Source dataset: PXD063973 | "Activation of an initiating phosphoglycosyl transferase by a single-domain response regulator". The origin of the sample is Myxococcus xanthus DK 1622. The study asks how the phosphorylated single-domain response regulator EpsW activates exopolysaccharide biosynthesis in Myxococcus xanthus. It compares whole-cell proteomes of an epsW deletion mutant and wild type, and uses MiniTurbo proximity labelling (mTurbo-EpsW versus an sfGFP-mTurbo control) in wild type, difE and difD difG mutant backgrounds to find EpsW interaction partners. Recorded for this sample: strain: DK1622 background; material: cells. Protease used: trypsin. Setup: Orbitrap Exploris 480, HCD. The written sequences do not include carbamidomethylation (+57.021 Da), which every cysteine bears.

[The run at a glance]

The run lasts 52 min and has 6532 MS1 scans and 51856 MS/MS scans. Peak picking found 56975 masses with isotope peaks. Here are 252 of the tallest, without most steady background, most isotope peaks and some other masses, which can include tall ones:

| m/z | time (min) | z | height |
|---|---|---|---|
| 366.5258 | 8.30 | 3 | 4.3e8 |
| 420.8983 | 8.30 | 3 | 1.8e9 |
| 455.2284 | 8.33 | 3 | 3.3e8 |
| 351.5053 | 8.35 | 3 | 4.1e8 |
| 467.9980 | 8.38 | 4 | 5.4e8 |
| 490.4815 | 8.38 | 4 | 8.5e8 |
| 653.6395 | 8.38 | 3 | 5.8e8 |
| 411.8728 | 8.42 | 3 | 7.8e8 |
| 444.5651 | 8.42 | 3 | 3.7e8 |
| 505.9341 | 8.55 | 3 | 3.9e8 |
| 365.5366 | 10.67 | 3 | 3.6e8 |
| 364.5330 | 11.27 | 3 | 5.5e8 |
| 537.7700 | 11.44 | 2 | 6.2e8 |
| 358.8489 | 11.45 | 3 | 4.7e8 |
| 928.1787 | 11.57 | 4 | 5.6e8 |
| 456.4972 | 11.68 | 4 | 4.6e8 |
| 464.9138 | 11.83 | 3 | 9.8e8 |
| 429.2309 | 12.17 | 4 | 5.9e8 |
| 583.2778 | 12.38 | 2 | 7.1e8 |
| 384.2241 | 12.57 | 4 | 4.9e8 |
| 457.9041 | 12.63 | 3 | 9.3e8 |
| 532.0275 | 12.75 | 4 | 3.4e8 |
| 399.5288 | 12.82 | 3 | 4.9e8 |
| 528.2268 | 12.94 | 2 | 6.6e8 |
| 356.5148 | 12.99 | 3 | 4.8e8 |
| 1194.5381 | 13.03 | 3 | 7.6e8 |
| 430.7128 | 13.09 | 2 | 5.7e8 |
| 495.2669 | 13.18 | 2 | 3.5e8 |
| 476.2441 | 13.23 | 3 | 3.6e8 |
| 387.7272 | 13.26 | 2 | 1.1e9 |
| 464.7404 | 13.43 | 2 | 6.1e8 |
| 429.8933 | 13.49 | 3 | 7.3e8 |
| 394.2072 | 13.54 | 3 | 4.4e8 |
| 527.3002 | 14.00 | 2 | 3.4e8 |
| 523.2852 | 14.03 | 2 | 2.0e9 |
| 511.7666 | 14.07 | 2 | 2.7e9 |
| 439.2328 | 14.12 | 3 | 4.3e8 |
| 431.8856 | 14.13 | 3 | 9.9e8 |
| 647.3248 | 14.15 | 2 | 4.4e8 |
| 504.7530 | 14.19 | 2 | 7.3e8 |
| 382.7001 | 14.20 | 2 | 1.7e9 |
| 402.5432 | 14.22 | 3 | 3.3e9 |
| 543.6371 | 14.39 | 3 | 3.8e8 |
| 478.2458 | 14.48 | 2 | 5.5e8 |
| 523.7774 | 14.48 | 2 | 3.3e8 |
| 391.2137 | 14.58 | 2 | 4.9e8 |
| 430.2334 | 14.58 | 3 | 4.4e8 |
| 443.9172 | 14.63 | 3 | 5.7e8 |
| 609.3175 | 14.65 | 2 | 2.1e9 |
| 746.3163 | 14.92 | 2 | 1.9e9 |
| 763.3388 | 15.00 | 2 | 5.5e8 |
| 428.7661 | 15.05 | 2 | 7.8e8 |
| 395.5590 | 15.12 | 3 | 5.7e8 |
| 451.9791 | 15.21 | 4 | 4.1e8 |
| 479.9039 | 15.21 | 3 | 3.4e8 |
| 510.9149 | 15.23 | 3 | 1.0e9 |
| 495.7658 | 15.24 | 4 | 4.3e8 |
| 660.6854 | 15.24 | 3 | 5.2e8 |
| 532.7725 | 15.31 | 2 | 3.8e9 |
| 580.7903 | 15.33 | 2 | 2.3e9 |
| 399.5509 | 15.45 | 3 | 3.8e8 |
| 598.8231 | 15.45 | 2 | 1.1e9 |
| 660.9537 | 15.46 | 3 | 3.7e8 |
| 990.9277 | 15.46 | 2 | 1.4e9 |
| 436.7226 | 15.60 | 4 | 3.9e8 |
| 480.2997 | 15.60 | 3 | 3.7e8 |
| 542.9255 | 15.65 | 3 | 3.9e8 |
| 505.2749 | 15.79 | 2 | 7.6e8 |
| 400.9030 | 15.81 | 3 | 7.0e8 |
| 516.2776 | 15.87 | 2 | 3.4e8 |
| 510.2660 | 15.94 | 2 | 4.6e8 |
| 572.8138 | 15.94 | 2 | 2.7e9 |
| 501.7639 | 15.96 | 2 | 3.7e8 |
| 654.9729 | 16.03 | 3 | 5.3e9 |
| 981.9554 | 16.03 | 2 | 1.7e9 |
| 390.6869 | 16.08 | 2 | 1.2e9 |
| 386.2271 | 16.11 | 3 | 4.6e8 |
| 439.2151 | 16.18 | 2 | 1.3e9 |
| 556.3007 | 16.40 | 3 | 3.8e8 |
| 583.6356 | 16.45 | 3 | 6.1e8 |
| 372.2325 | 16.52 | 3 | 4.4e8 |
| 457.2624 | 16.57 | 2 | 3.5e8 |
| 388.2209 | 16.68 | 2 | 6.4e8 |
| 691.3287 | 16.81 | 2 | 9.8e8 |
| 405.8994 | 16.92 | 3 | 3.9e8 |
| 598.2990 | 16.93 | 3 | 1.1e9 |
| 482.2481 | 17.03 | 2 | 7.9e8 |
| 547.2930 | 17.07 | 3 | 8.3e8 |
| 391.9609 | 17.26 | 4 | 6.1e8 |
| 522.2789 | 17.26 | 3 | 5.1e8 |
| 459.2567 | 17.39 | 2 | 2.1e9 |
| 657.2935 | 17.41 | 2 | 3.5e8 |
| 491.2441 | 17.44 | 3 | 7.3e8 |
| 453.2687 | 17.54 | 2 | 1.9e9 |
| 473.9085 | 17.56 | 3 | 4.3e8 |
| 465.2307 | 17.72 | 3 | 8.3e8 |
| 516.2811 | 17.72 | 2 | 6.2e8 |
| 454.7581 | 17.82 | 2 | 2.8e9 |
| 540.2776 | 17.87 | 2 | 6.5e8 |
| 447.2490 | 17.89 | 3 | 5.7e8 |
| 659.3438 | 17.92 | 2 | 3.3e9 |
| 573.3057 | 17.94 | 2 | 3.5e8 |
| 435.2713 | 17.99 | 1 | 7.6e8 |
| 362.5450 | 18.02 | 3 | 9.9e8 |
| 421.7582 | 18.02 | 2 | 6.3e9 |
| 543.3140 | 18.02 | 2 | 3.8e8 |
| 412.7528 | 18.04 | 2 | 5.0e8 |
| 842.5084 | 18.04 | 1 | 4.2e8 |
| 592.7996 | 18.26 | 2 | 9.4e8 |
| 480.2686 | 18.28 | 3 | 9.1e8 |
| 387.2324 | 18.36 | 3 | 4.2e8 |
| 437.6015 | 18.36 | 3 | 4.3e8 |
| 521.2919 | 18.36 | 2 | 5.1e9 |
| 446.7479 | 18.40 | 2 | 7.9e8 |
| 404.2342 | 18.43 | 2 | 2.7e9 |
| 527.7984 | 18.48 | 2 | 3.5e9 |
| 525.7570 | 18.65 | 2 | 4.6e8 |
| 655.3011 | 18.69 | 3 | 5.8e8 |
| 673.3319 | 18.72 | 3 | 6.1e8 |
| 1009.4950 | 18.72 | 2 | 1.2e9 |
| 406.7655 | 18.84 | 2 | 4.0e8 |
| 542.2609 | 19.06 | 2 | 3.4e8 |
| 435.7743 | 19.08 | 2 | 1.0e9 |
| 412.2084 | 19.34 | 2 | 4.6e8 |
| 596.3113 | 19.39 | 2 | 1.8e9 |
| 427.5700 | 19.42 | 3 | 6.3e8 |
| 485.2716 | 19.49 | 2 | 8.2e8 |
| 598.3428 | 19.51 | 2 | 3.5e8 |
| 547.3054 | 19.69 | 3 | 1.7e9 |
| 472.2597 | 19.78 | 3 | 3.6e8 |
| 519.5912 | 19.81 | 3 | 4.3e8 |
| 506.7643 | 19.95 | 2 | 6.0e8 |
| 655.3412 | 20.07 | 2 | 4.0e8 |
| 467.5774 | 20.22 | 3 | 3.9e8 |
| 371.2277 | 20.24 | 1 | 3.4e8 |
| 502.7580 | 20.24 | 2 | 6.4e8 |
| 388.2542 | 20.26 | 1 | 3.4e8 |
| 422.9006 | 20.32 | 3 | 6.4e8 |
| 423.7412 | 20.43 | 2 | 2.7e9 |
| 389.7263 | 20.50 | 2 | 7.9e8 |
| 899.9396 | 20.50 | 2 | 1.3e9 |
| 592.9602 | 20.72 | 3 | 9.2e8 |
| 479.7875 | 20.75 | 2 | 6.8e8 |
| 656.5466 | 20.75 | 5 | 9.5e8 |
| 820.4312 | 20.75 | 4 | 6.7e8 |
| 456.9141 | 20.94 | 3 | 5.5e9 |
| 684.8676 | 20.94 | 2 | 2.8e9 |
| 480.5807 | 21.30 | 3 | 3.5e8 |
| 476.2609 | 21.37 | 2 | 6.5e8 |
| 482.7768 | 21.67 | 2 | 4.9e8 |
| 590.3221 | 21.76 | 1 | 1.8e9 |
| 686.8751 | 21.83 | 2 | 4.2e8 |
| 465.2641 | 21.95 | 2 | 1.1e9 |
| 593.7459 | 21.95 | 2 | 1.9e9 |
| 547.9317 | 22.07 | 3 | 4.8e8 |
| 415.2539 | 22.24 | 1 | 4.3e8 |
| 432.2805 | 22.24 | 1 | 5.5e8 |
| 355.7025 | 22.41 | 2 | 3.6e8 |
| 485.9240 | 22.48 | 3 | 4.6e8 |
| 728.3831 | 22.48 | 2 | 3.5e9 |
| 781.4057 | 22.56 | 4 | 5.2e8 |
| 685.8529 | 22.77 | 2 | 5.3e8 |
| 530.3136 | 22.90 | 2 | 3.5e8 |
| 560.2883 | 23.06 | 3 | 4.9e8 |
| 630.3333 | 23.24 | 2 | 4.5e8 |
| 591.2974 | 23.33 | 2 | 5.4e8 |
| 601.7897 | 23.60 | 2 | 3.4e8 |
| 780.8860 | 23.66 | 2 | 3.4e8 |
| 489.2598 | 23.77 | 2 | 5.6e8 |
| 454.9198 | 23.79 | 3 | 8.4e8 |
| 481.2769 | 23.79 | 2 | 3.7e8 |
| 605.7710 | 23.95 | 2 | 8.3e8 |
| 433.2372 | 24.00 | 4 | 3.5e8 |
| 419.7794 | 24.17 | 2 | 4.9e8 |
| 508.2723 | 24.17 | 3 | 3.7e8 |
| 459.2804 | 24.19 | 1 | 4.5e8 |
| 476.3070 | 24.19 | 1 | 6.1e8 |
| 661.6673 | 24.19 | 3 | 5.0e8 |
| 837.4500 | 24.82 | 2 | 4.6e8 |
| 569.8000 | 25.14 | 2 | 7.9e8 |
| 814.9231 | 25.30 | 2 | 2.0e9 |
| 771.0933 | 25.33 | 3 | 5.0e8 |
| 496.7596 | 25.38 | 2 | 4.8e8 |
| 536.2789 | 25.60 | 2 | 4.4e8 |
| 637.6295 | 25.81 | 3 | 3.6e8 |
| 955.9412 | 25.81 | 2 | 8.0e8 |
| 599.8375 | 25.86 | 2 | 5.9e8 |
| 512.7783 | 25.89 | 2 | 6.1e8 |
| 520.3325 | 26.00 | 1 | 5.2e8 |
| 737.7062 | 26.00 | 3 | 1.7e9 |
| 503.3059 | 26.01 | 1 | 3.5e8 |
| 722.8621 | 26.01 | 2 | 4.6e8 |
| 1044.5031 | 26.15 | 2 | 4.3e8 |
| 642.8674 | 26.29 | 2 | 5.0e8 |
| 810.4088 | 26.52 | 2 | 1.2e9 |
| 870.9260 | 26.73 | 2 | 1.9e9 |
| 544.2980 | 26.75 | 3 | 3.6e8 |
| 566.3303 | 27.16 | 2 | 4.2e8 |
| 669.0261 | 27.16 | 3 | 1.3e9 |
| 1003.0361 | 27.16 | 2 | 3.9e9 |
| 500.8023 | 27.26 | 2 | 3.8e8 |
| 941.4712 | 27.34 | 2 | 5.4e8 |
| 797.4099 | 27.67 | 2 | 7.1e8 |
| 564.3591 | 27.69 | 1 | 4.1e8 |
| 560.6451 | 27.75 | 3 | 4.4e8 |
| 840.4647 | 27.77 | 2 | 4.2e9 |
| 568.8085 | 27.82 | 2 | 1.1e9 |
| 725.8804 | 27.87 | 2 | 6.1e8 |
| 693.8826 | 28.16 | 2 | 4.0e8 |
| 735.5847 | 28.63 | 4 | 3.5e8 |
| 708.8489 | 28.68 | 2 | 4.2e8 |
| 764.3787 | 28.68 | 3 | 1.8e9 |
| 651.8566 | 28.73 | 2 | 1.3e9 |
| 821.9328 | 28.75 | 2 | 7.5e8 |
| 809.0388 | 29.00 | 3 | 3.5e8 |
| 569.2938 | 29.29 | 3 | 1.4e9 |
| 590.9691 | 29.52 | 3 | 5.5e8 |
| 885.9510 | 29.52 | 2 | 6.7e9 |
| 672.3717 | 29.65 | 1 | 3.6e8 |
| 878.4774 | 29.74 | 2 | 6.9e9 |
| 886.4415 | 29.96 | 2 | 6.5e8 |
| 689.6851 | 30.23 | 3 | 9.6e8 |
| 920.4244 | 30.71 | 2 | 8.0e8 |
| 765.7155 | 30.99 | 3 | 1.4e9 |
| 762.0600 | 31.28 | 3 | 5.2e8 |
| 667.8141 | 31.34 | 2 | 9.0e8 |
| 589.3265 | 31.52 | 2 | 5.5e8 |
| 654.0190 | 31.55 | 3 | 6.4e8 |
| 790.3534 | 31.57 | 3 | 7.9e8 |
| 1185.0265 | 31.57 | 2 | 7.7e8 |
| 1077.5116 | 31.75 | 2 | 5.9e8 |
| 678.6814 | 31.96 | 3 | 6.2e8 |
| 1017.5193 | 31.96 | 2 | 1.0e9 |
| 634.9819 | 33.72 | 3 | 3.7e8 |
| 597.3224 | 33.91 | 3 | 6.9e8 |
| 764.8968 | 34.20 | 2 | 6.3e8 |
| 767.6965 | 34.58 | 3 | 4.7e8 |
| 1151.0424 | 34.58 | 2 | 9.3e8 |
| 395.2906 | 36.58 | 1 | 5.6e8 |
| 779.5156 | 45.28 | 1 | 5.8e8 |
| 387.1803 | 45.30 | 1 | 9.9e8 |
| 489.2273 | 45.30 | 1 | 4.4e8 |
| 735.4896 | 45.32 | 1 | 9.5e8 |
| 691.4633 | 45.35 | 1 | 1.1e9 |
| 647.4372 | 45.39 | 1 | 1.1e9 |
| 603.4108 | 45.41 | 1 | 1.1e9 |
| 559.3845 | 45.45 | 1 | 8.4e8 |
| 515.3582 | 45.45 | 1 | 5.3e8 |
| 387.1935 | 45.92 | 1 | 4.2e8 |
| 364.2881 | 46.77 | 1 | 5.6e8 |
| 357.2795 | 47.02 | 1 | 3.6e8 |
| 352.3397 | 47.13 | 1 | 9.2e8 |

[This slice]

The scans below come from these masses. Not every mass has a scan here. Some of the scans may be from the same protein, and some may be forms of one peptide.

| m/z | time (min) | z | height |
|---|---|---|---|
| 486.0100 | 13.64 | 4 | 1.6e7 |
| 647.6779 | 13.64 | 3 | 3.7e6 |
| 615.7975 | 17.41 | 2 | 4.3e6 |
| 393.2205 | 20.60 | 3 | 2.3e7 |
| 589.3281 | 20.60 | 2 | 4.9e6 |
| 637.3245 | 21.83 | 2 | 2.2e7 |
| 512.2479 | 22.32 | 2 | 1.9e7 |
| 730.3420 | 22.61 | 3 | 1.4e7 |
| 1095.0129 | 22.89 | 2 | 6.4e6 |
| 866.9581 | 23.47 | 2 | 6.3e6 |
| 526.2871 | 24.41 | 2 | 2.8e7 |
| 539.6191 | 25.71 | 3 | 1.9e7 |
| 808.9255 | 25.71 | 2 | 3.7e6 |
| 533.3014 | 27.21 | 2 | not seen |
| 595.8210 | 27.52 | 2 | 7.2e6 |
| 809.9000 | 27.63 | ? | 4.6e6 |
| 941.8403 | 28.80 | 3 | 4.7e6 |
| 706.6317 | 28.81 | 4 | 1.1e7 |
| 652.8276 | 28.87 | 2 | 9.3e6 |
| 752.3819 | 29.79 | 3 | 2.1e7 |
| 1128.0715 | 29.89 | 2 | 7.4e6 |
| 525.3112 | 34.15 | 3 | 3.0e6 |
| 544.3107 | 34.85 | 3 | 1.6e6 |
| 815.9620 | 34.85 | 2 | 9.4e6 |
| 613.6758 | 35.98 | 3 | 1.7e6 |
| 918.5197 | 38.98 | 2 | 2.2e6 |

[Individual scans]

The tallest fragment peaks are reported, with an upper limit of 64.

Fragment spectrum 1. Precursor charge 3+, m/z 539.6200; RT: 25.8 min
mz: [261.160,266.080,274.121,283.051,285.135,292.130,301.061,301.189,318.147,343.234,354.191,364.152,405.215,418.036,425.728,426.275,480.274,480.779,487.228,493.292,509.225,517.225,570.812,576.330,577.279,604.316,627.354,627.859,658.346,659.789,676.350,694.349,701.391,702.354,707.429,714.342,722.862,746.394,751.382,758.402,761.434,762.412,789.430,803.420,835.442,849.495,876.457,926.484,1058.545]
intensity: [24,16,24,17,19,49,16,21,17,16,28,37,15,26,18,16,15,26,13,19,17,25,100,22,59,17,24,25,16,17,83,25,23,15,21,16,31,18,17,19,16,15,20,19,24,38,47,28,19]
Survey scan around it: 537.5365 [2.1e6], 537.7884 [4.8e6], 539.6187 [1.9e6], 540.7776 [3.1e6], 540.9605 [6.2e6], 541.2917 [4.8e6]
Potential peptides: {"TDFLYQAAHLNKPV": "probable"}
Peak annotations: {"570.812": "y10++", "849.495": "y8", "364.152": "b3", "627.859": "y11++ iso1", "627.354": "y11++", "758.402": "y13++", "343.234": "y3", "761.434": "y7-NH3", "405.215": "internal LYQ"}

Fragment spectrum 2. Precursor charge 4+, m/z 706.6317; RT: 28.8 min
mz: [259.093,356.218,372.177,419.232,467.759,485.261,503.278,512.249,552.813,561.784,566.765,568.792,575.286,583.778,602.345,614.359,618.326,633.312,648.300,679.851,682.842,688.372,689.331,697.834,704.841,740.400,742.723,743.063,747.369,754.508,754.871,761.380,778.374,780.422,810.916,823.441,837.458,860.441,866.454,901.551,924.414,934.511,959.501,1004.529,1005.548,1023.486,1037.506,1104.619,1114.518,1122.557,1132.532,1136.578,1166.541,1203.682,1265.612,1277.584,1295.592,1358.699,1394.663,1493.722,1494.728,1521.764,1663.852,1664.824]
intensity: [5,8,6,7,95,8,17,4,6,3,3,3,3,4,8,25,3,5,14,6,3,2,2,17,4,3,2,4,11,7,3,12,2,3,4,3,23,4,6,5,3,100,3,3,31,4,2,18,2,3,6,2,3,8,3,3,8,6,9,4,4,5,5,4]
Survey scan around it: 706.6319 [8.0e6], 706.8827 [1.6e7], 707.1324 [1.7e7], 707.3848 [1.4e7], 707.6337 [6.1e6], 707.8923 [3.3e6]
Potential peptides: {"LLEELYSRPDAAYVVVAPPSHEVLR": "confident"}
Peak annotations: {"934.511": "y8", "467.759": "y8++", "1005.548": "y9", "837.458": "y7", "1104.619": "y10", "503.278": "y9++", "761.380": "b13++", "602.345": "y11++", "485.261": "b4", "1203.682": "y11", "356.218": "b3", "419.232": "y7++", "372.177": "internal LEE", "1358.699": "b12", "679.851": "b12++", "552.813": "y10++", "866.454": "y23+++", "259.093": "internal EE", "1521.764": "b13", "810.916": "b14++", "743.063": "y20+++ iso1", "740.400": "y6", "780.422": "y21+++", "823.441": "y22+++", "688.372": "y19+++", "742.723": "y20+++"}

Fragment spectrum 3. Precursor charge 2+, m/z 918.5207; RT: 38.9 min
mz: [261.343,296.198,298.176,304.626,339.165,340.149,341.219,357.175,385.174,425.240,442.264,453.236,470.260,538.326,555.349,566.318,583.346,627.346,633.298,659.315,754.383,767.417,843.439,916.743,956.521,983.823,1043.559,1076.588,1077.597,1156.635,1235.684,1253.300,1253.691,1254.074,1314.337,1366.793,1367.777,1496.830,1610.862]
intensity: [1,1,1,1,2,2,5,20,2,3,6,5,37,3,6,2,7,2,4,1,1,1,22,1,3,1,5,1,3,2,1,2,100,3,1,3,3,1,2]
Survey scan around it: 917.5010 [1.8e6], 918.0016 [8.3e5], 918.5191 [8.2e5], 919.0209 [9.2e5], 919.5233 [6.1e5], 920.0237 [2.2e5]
Potential peptides: {"ILNEIPLSIPLPETMR": "confident"}
Peak annotations: {"1253.691": "y11", "470.260": "b4", "843.439": "y7", "357.175": "internal LNE", "583.346": "b5", "442.264": "a4", "555.349": "a5", "453.236": "b4-NH3", "1043.559": "y9", "341.219": "b3", "633.298": "y5", "956.521": "y8", "1366.793": "y12", "1156.635": "y10", "339.165": "internal LNE-H2O", "627.346": "y11++", "566.318": "b5-NH3", "1235.684": "y11-H2O", "298.176": "internal PLS"}

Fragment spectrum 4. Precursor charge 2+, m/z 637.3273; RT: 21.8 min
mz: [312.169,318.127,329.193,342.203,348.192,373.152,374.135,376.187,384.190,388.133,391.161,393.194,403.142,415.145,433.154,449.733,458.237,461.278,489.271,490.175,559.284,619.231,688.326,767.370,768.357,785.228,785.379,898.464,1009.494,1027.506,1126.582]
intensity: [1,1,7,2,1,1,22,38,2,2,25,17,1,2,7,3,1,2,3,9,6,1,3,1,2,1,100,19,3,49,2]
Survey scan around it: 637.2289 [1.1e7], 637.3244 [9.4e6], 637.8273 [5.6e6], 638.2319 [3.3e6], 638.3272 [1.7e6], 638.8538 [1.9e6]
Potential peptides: {"FVELPETEGPR": "confident"}
Peak annotations: {"785.379": "y7", "1027.506": "y9", "376.187": "b3", "898.464": "y8", "393.194": "y7++", "329.193": "y3", "559.284": "y5", "688.326": "y6", "489.271": "b4", "1009.494": "y9-H2O", "449.733": "y8++", "1126.582": "y10", "461.278": "a4", "768.357": "y7-NH3", "342.203": "internal VEL", "384.190": "y7-H2O++", "348.192": "a3", "458.237": "y4", "312.169": "y3-NH3", "767.370": "y7-H2O"}

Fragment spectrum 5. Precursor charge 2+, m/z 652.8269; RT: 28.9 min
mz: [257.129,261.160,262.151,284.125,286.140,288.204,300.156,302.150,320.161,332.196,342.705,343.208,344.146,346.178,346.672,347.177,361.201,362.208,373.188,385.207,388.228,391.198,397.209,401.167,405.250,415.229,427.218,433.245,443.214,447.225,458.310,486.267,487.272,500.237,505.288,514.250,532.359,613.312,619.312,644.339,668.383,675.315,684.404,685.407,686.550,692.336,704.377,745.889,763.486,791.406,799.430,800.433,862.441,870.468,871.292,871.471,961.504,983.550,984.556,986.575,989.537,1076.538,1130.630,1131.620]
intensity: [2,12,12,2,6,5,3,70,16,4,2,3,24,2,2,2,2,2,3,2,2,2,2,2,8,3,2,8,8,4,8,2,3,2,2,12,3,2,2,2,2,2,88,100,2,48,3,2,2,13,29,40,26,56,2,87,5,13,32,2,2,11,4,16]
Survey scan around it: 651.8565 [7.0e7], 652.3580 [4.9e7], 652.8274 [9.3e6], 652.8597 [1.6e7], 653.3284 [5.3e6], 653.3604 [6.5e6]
Potential peptides: {"DIDVAVPFADSR": "confident"}
Peak annotations: {"692.336": "y6", "862.441": "y8", "344.146": "b3", "791.406": "y7", "514.250": "b5", "262.151": "y2", "1076.538": "y10", "443.214": "b4", "961.504": "y9", "346.672": "y6++", "675.315": "y6-NH3"}
Probable second peptide in the scan: ATFIADPEGIIR/2 at m/z 651.86, with y2 288.204, b3 320.161, b4 433.245, y4 458.310, b6 619.312, y6 684.404, y7 799.430, y8 870.468, y9 983.550

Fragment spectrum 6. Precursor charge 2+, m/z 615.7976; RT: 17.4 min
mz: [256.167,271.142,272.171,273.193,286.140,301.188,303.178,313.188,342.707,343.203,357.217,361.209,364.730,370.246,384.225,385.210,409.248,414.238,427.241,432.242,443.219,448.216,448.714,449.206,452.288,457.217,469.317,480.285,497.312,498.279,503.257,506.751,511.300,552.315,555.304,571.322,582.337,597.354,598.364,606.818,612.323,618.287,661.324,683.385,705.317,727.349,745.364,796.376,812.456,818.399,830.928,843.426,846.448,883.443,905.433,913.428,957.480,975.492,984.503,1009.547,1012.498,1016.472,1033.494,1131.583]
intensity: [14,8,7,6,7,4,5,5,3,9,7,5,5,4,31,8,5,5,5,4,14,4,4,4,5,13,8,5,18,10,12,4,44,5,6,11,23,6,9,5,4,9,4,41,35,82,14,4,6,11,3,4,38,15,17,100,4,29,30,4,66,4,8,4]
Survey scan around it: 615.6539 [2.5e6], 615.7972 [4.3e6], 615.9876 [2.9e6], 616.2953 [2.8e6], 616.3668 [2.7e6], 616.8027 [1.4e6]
Potential peptides: {"RAQAAGGDWVEA": "confident"}
Peak annotations: {"913.428": "b9", "727.349": "b8", "1012.498": "b10", "984.503": "a10", "457.217": "b9++", "498.279": "b5", "271.142": "internal AQA", "555.304": "b6", "427.241": "b4", "612.323": "b7", "448.714": "b9-H2O++ iso1", "448.216": "b9-H2O++", "506.751": "b10++"}

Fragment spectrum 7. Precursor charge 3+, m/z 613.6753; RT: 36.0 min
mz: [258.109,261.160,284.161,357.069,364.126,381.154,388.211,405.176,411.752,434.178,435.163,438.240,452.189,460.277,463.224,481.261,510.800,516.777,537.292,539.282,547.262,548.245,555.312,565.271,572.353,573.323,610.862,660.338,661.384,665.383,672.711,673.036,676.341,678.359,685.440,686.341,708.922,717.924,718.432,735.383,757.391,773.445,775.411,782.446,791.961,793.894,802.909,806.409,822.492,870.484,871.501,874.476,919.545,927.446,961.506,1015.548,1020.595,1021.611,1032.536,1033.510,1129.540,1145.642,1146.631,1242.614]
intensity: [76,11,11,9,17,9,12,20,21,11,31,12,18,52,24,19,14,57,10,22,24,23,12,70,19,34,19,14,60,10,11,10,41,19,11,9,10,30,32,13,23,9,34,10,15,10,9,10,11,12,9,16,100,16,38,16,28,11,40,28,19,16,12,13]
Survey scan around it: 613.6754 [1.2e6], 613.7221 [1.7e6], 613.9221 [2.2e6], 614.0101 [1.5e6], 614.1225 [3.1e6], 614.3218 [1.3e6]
Potential peptides: {"DAAFLTSLTPHLLNAVR": "confident"}
Peak annotations: {"919.545": "y8", "258.109": "b3", "661.384": "y12++", "460.277": "y8++", "718.432": "y13++ iso1", "717.924": "y13++", "1020.595": "y9", "411.752": "y7++", "405.176": "b4", "610.862": "y11++", "572.353": "y5", "510.800": "y9++", "685.440": "y6", "822.492": "y7", "708.922": "y13-H2O++", "782.446": "y14-H2O++"}
Probable second peptide in the scan: QHDALLGAEDPKLSEMALLASVVHTYQK/5 at m/z 613.72, with b3 381.154, b4 452.189, y4 539.282, b5 565.271, y5 676.341, b6 678.359, b7 735.383, y6 775.411, y7 874.476, y8 961.506

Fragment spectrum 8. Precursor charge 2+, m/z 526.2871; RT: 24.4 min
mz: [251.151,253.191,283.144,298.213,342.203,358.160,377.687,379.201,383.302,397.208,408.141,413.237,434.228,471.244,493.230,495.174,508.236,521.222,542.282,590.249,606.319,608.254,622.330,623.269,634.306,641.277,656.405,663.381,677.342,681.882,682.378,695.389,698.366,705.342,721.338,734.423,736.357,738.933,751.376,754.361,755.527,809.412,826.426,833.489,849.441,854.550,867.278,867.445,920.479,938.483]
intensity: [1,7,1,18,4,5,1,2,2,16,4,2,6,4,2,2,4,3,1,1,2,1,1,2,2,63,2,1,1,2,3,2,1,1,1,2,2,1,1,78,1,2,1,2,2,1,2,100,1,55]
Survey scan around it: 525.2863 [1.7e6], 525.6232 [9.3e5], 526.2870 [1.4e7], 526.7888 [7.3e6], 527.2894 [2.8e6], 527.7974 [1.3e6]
Potential peptides: {"LALLDEYSK": "confident"}
Peak annotations: {"867.445": "y7", "754.361": "y6", "641.277": "y5", "938.483": "y8", "298.213": "b3", "397.208": "y3", "434.228": "y7++", "358.160": "internal LDE", "508.236": "y4-H2O", "408.141": "internal DEY", "342.203": "internal LLD", "471.244": "internal LLDE", "521.222": "internal LDEY", "849.441": "y7-H2O", "379.201": "y3-H2O", "736.357": "y6-H2O", "623.269": "y5-H2O", "413.237": "internal ALLD", "495.174": "internal DEYS", "377.687": "y6++", "920.479": "y8-H2O"}

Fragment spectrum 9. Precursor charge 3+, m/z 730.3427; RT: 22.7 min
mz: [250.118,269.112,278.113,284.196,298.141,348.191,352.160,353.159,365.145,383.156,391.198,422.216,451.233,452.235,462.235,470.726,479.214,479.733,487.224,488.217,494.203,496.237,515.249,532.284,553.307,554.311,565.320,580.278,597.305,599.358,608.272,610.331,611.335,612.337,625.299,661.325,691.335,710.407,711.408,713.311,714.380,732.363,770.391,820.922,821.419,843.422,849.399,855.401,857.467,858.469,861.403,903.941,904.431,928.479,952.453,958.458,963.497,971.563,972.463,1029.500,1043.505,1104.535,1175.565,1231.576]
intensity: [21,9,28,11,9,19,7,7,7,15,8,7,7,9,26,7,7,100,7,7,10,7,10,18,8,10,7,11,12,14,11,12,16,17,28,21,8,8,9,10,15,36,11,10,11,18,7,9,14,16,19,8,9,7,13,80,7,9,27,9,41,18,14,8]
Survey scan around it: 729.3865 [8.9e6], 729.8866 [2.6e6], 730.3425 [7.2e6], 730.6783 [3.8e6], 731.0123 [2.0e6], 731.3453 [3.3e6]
Potential peptides: {"GMPPPPPLDEEAPEAESAQAR": "probable"}
Peak annotations: {"479.733": "y9++", "958.458": "y9", "732.363": "y7", "661.325": "y6", "861.403": "y8", "532.284": "y5", "599.358": "internal PPPPPL", "952.453": "y18++", "515.249": "y10++", "1029.500": "y10", "855.401": "y16++", "298.141": "internal EAP", "1231.576": "b12", "470.726": "y9-H2O++"}

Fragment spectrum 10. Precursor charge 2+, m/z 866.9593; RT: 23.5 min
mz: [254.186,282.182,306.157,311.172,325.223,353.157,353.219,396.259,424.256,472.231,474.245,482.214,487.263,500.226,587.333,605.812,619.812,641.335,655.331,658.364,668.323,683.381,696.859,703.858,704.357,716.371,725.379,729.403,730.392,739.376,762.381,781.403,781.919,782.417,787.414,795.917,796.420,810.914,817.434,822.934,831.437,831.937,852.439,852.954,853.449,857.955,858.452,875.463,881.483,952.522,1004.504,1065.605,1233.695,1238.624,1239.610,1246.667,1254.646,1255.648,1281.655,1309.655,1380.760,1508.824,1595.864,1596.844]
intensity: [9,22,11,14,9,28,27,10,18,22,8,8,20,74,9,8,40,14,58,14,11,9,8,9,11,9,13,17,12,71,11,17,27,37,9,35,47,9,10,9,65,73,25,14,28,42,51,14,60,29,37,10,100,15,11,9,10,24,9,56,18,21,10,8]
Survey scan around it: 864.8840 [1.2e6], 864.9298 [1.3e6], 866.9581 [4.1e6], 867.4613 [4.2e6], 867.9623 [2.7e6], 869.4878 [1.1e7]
Potential peptides: {"HSGAFPALAPTPVPGASR": "confident"}
Peak annotations: {"1233.695": "y13", "500.226": "b5", "881.483": "y9", "858.452": "precursor-NH3++", "857.955": "precursor-H2O++", "952.522": "y10", "353.157": "b4", "853.449": "b9 iso1", "353.219": "internal PALA", "852.439": "b9", "282.182": "internal PAL", "472.231": "a5", "1508.824": "y16", "487.263": "y5", "1380.760": "y14", "781.403": "b8", "668.323": "b7", "1065.605": "y11", "1595.864": "y17", "683.381": "y7", "1246.667": "b13", "482.214": "b5-H2O"}

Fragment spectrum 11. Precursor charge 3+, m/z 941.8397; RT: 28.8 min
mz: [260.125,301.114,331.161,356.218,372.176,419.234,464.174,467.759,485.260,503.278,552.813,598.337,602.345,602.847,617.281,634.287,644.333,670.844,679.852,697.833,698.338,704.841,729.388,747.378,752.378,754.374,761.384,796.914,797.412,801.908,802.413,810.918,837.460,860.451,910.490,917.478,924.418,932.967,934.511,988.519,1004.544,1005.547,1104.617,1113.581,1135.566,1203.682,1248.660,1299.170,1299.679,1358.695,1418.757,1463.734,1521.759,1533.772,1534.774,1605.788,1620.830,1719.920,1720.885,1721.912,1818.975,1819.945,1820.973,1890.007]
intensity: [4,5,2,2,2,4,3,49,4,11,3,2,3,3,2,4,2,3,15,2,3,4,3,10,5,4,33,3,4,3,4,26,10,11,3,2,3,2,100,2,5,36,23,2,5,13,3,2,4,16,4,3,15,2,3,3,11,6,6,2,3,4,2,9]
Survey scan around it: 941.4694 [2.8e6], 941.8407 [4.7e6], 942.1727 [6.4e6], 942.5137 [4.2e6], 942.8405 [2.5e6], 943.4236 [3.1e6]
The same neutral mass as scan 2, in a different charge state and at about the same time. Shared peaks include that scan's y8, y8++, y9, y9++, y10, y10++, y11 and y11++.
Potential peptides: {"LLEELYSRPDAAYVVVAPPSHEVLR": "confident"}
Peak annotations: {"934.511": "y8", "467.759": "y8++", "1005.547": "y9", "761.384": "b13++", "810.918": "b14++", "1104.617": "y10", "1358.695": "b12", "679.852": "b12++", "1521.759": "b13", "1203.682": "y11", "1620.830": "b14", "860.451": "b15++", "503.278": "y9++", "837.460": "y7", "1890.007": "b17", "1004.544": "b8", "752.378": "b13-H2O++", "485.260": "b4", "419.234": "y7++", "802.413": "b14-H2O++ iso1", "1299.679": "y23++ iso1", "801.908": "b14-H2O++", "1818.975": "b16", "552.813": "y10++", "910.490": "y17++", "670.844": "b12-H2O++", "602.847": "y11++ iso1", "602.345": "y11++", "917.478": "y8-NH3", "644.333": "b11++", "356.218": "b3", "372.176": "internal LEE", "1113.581": "y20++", "988.519": "y9-NH3", "1299.170": "y23++"}
Probable second peptide in the scan: DGQYGLIEPHAPAIAATGT/2 at m/z 941.47, with b3 301.114, b4 464.174, b6 634.287, y13 1248.660, y15 1418.757, b15 1533.772

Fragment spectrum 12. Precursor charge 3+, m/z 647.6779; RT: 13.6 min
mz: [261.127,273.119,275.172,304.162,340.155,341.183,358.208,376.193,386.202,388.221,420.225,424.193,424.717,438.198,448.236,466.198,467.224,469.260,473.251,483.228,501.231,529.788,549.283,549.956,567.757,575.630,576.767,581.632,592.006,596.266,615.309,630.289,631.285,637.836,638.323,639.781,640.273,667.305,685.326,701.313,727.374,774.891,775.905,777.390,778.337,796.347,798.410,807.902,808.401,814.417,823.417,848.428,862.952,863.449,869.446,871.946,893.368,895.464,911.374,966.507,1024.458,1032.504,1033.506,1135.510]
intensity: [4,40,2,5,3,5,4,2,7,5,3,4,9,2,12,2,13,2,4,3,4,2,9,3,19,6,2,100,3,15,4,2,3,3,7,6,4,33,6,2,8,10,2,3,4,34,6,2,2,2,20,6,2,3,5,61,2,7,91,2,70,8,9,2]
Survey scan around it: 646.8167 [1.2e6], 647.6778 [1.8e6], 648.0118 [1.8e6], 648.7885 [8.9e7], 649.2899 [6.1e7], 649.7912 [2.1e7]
Potential peptides: {"VVPPPREAEAPLSEGHGAK": "confident"}
Peak annotations: {"581.632": "y17+++", "871.946": "y17++", "823.417": "y16++", "448.236": "y9++", "774.891": "y15++", "549.283": "y16+++", "895.464": "y9", "685.326": "y7", "798.410": "y8", "863.449": "y17-H2O++ iso1", "862.952": "y17-H2O++", "275.172": "y3", "966.507": "y10", "814.417": "y16-H2O++"}
Probable second peptide in the scan: M(+15.99)IYAAPNQPGSK/2 at m/z 646.82, with b2 261.127, y4 388.221, b3 424.193, y7 727.374, y9 869.446

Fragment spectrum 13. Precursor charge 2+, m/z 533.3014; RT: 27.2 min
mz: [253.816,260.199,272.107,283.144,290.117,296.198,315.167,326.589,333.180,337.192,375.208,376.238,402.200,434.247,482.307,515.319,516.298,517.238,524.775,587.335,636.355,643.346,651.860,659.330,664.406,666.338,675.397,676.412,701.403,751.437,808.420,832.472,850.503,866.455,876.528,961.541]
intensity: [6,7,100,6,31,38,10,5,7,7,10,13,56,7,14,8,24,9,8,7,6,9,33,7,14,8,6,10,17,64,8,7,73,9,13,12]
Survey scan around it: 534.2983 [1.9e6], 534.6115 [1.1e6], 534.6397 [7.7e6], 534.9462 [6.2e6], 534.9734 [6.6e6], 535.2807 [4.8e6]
Potential peptides: {"SQVSFGSLLK": "likely"}
Peak annotations: {"850.503": "y8", "751.437": "y7", "402.200": "b4", "664.406": "y6", "961.541": "y9-NH3", "315.167": "b3", "260.199": "y2"}

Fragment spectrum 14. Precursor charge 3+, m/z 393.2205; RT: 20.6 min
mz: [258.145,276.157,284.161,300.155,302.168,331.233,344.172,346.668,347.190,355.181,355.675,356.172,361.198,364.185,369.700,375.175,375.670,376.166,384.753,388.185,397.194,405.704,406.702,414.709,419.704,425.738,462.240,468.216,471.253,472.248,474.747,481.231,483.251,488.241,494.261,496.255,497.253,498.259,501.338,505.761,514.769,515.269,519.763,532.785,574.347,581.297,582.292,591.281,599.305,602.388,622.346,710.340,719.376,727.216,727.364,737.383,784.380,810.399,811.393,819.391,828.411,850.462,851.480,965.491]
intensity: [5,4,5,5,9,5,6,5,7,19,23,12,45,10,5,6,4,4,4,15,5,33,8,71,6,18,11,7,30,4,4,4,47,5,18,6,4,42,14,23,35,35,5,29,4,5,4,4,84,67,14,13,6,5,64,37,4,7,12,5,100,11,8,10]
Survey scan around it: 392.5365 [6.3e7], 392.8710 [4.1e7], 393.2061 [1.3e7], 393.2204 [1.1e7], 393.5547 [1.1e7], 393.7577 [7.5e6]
Potential peptides: {"LVDIDKFAEK": "confident"}
Peak annotations: {"483.251": "y8++", "737.383": "y6", "532.785": "y9++", "494.261": "y4", "425.738": "y7++", "622.346": "y5", "850.462": "y7", "965.491": "y8", "347.190": "y3", "719.376": "y6-H2O", "258.145": "y2-H2O", "284.161": "y7+++", "276.157": "y2"}

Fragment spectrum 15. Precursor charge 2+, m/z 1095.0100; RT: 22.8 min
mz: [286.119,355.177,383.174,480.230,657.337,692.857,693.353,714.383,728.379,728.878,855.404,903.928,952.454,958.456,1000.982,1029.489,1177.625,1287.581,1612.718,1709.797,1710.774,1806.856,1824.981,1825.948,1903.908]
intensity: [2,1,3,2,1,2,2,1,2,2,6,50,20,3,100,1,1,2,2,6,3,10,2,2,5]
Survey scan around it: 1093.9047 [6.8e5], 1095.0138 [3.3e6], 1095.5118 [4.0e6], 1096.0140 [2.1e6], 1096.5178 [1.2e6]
The same neutral mass as scan 9, at another charge and at about the same time. Recurring here: that scan's y9, y10, y16++ and y18++.
Potential peptides: {"GMPPPPPLDEEAPEAESAQAR": "probable"}
Peak annotations: {"1000.982": "y19++", "903.928": "y17++", "952.454": "y18++", "1806.856": "y17", "855.404": "y16++", "1709.797": "y16", "1903.908": "y18", "958.456": "y9", "383.174": "b4", "1287.581": "y12", "480.230": "b5", "286.119": "b3", "1029.489": "y10", "355.177": "a4"}

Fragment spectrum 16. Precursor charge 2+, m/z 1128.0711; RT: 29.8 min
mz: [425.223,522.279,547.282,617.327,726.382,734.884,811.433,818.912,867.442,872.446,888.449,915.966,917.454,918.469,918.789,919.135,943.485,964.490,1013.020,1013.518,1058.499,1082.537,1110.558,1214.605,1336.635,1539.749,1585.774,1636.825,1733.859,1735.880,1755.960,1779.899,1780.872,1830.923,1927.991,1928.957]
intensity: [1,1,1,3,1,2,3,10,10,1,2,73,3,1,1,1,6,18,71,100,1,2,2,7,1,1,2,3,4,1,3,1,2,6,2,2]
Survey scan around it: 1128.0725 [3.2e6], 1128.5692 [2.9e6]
Potential peptides: {"MVPPPPPPLDGVDAPVESVDAR": "confident"}
Peak annotations: {"1013.518": "y20++ iso1", "915.966": "y18++", "1013.020": "y20++", "964.490": "y19++", "867.442": "y17++", "818.912": "y16++", "1214.605": "y12", "1830.923": "y18", "943.485": "y9", "1733.859": "y17", "1636.825": "y16", "617.327": "internal PPPPLD", "1927.991": "y19", "547.282": "y5", "1539.749": "y15", "425.223": "b4", "872.446": "y8", "1058.499": "y10", "522.279": "b5"}

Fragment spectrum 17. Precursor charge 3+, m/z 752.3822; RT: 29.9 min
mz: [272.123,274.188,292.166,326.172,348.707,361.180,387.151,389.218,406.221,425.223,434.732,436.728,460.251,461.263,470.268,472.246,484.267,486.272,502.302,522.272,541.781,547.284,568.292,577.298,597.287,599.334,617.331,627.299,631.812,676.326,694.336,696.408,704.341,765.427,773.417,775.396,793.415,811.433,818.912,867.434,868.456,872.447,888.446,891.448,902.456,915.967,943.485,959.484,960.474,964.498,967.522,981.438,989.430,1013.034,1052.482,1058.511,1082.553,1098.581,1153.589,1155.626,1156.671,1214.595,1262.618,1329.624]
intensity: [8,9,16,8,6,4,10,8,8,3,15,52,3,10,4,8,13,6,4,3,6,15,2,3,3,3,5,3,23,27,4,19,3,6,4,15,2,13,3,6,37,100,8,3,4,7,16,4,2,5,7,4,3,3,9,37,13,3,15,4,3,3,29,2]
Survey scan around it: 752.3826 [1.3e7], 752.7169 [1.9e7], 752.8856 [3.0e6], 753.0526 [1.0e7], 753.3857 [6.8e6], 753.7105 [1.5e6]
The same neutral mass as scan 16, in a different charge state and at about the same time. The peaks in common include scan 16's y8, y9, y10, y12, y16++, y17++, y18++ and y19++.
Potential peptides: {"MVPPPPPPLDGVDAPVESVDAR": "confident"}
Peak annotations: {"872.447": "y8", "436.728": "y8++", "1058.511": "y10", "676.326": "y6", "943.485": "y9", "292.166": "internal PPP", "547.284": "y5", "775.396": "y7", "387.151": "internal DGVD", "272.123": "internal DGV", "326.172": "internal PLD", "389.218": "internal PPPP", "472.246": "y9++", "915.967": "y18++", "867.434": "y17++", "486.272": "internal PPPPP", "617.331": "internal PPPPLD", "964.498": "y19++", "502.302": "internal PPPPL", "361.180": "y3", "627.299": "internal PVESVD", "577.298": "internal PPPLDG", "818.912": "y16++", "522.272": "b5", "460.251": "y4", "425.223": "b4", "597.287": "internal PLDGVD", "1214.595": "y12", "1329.624": "y13"}
Probable second peptide in the scan: LQPLANYWEDVR/2 at m/z 752.38, with y2 274.188, y5 704.341, y7 981.438, y8 1052.482, y10 1262.618

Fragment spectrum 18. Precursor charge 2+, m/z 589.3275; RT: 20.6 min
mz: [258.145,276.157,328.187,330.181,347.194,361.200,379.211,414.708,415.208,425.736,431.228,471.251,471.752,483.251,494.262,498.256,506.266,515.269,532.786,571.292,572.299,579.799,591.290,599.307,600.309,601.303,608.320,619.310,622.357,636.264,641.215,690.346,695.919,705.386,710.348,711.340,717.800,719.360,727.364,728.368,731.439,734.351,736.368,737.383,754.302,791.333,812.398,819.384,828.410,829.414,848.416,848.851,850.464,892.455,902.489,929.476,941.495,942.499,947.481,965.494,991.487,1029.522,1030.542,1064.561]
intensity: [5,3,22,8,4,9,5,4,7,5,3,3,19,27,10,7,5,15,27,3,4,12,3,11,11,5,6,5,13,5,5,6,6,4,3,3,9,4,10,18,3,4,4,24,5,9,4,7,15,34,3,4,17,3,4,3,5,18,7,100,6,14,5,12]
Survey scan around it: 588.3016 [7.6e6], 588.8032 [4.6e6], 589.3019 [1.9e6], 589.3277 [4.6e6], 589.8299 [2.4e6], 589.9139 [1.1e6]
The same neutral mass as scan 14, in a different charge state and at about the same time. The peaks in common include scan 14's y4, y5, y6, y7, y7++, y8, y8++ and y9++.
Potential peptides: {"LVDIDKFAEK": "confident"}
Peak annotations: {"965.494": "y8", "532.786": "y9++", "483.251": "y8++", "737.383": "y6", "328.187": "b3", "850.464": "y7", "622.357": "y5", "1064.561": "y9", "494.262": "y4", "947.481": "y8-H2O", "425.736": "y7++", "258.145": "y2-H2O", "347.194": "y3", "276.157": "y2"}

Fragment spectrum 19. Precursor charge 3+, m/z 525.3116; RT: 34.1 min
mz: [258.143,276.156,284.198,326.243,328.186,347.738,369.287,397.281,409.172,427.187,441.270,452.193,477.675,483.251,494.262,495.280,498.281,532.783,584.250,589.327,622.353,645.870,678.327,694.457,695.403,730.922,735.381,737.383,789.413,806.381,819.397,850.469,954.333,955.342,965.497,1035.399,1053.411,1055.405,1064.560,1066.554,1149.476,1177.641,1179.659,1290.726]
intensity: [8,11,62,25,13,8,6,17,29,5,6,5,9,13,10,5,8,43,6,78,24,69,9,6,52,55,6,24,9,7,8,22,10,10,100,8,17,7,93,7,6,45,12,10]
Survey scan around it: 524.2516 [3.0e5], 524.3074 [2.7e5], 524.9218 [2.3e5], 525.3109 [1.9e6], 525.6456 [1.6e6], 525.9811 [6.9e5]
Compared with scan 18, the neutral mass is about 396.27 Da heavier. Recurring here: scan 18's y4, y5, y6, y7, y8, y8++, y9 and y9++.
Potential peptides: {"IAVLLVDIDKFAEK": "confident"}
Peak annotations: {"965.497": "y8", "1064.560": "y9", "589.327": "y10++", "645.870": "y11++", "284.198": "b3", "730.922": "y13++", "695.403": "y12++", "1177.641": "y10", "532.783": "y9++", "326.243": "internal VLL", "622.353": "y5", "737.383": "y6", "850.469": "y7", "397.281": "b4", "328.186": "internal LVD", "483.251": "y8++", "276.156": "y2", "494.262": "y4", "1290.726": "y11", "258.143": "y2-H2O", "369.287": "a4", "441.270": "internal LLVD"}

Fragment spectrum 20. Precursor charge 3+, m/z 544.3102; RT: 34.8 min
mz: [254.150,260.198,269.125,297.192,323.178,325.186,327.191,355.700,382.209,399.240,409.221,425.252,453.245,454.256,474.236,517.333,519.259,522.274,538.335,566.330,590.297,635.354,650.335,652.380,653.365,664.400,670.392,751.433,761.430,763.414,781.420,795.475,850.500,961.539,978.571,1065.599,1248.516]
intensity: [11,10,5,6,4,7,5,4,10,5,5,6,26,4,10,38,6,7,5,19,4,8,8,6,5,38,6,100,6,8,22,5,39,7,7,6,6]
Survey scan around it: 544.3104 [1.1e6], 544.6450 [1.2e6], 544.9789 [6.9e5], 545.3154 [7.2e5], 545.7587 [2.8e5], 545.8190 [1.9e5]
Potential peptides: {"GPVAGALSQVSFGSLLK": "confident"}
Peak annotations: {"751.433": "y7", "850.500": "y8", "517.333": "y5", "664.400": "y6", "453.245": "b6", "781.420": "b9", "566.330": "b7", "254.150": "b3", "382.209": "b5", "260.198": "y2", "763.414": "b9-H2O", "635.354": "b8-H2O", "961.539": "y9-NH3", "978.571": "y9", "325.186": "b4", "1065.599": "y10", "425.252": "a6", "297.192": "a4", "538.335": "a7", "653.365": "b8"}

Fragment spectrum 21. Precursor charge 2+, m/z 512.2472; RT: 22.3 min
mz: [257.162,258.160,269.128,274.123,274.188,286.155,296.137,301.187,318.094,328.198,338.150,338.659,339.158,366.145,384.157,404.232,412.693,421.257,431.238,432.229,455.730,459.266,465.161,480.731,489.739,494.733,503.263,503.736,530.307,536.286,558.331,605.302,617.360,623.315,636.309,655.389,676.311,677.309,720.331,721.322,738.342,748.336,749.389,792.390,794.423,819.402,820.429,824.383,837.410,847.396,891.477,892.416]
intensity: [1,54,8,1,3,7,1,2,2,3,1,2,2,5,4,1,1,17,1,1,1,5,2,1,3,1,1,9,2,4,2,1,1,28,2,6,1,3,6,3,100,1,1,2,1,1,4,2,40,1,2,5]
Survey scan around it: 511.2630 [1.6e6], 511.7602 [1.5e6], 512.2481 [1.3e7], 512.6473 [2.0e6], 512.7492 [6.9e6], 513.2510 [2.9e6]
Potential peptides: {"WVDSDFVR": "confident"}
Peak annotations: {"738.342": "y6", "258.160": "a2", "837.410": "y7", "623.315": "y5", "421.257": "y3", "503.736": "precursor-NH3++", "286.155": "b2", "720.331": "y6-H2O", "536.286": "y4", "274.188": "y2", "721.322": "y6-NH3", "318.094": "internal DSD", "465.161": "internal DSDF", "605.302": "y5-H2O", "257.162": "y2-NH3", "404.232": "y3-NH3", "819.402": "y7-H2O"}

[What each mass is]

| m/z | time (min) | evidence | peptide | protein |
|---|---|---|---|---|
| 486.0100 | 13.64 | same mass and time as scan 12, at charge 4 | VVPPPREAEAPLSEGHGAK | Response regulator/GGDEF domain protein (Q1D1I3) |
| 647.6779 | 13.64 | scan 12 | VVPPPREAEAPLSEGHGAK | Response regulator/GGDEF domain protein (Q1D1I3) |
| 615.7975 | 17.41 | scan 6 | RAQAAGGDWVEA | Response regulator/GGDEF domain protein (Q1D1I3) |
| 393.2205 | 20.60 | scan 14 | LVDIDKFAEK | Response regulator/GGDEF domain protein (Q1D1I3) |
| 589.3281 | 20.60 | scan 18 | LVDIDKFAEK | Response regulator/GGDEF domain protein (Q1D1I3) |
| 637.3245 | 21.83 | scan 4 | FVELPETEGPR | Transcriptional regulator, LuxR family (Q1DA72) |
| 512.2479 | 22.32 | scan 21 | WVDSDFVR | Transcriptional regulator, LuxR family (Q1DA72) |
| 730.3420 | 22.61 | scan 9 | GMPPPPPLDEEAPEAESAQAR | Response regulator/GGDEF domain protein (Q1D1I3) |
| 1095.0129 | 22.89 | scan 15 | GMPPPPPLDEEAPEAESAQAR | Response regulator/GGDEF domain protein (Q1D1I3) |
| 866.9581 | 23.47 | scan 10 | HSGAFPALAPTPVPGASR | Response regulator/GGDEF domain protein (Q1D1I3) |
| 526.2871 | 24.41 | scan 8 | LALLDEYSK | Transcriptional regulator, LuxR family (Q1DA72) |
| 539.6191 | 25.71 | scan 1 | TDFLYQAAHLNKPV | Transcriptional regulator, LuxR family (Q1DA72) |
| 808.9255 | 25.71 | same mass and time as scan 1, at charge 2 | TDFLYQAAHLNKPV | Transcriptional regulator, LuxR family (Q1DA72) |
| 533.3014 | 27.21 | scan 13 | SQVSFGSLLK (uncertain) | Response regulator/GGDEF domain protein (Q1D1I3), if the peptide is right |
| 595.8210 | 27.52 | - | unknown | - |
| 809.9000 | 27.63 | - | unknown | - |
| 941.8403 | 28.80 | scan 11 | LLEELYSRPDAAYVVVAPPSHEVLR | Transcriptional regulator, LuxR family (Q1DA72) |
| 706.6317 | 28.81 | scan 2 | LLEELYSRPDAAYVVVAPPSHEVLR | Transcriptional regulator, LuxR family (Q1DA72) |
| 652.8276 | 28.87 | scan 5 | DIDVAVPFADSR | Response regulator/GGDEF domain protein (Q1D1I3) |
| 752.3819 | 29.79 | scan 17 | MVPPPPPPLDGVDAPVESVDAR | Response regulator/GGDEF domain protein (Q1D1I3) |
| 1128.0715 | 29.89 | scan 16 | MVPPPPPPLDGVDAPVESVDAR | Response regulator/GGDEF domain protein (Q1D1I3) |
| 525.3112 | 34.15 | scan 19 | IAVLLVDIDKFAEK | Response regulator/GGDEF domain protein (Q1D1I3) |
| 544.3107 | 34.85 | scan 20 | GPVAGALSQVSFGSLLK | Response regulator/GGDEF domain protein (Q1D1I3) |
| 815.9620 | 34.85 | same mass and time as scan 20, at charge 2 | GPVAGALSQVSFGSLLK | Response regulator/GGDEF domain protein (Q1D1I3) |
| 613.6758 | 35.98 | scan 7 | DAAFLTSLTPHLLNAVR | Transcriptional regulator, LuxR family (Q1DA72) |
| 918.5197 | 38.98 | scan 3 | ILNEIPLSIPLPETMR | Transcriptional regulator, LuxR family (Q1DA72) |

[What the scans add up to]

- Scans 1, 2, 3, 4, 7, 8, 11 and 21: 7 peptides of Transcriptional regulator, LuxR family (MXAN_2230, Q1DA72). These scans cover residues 77-93, 163-179, 193-217, 277-287, 292-307 and 358-371 of its 371 residues.
- Scans 5, 6, 9, 10, 12, 14, 15, 16, 17, 18, 19 and 20: 9 peptides of Response regulator/GGDEF domain protein (MXAN_5340, Q1D1I3). These scans cover residues 157-218, 351-368, 404-417, 443-454, 503-519 and 527-538 of its 546 residues. Scan 13 may belong here too.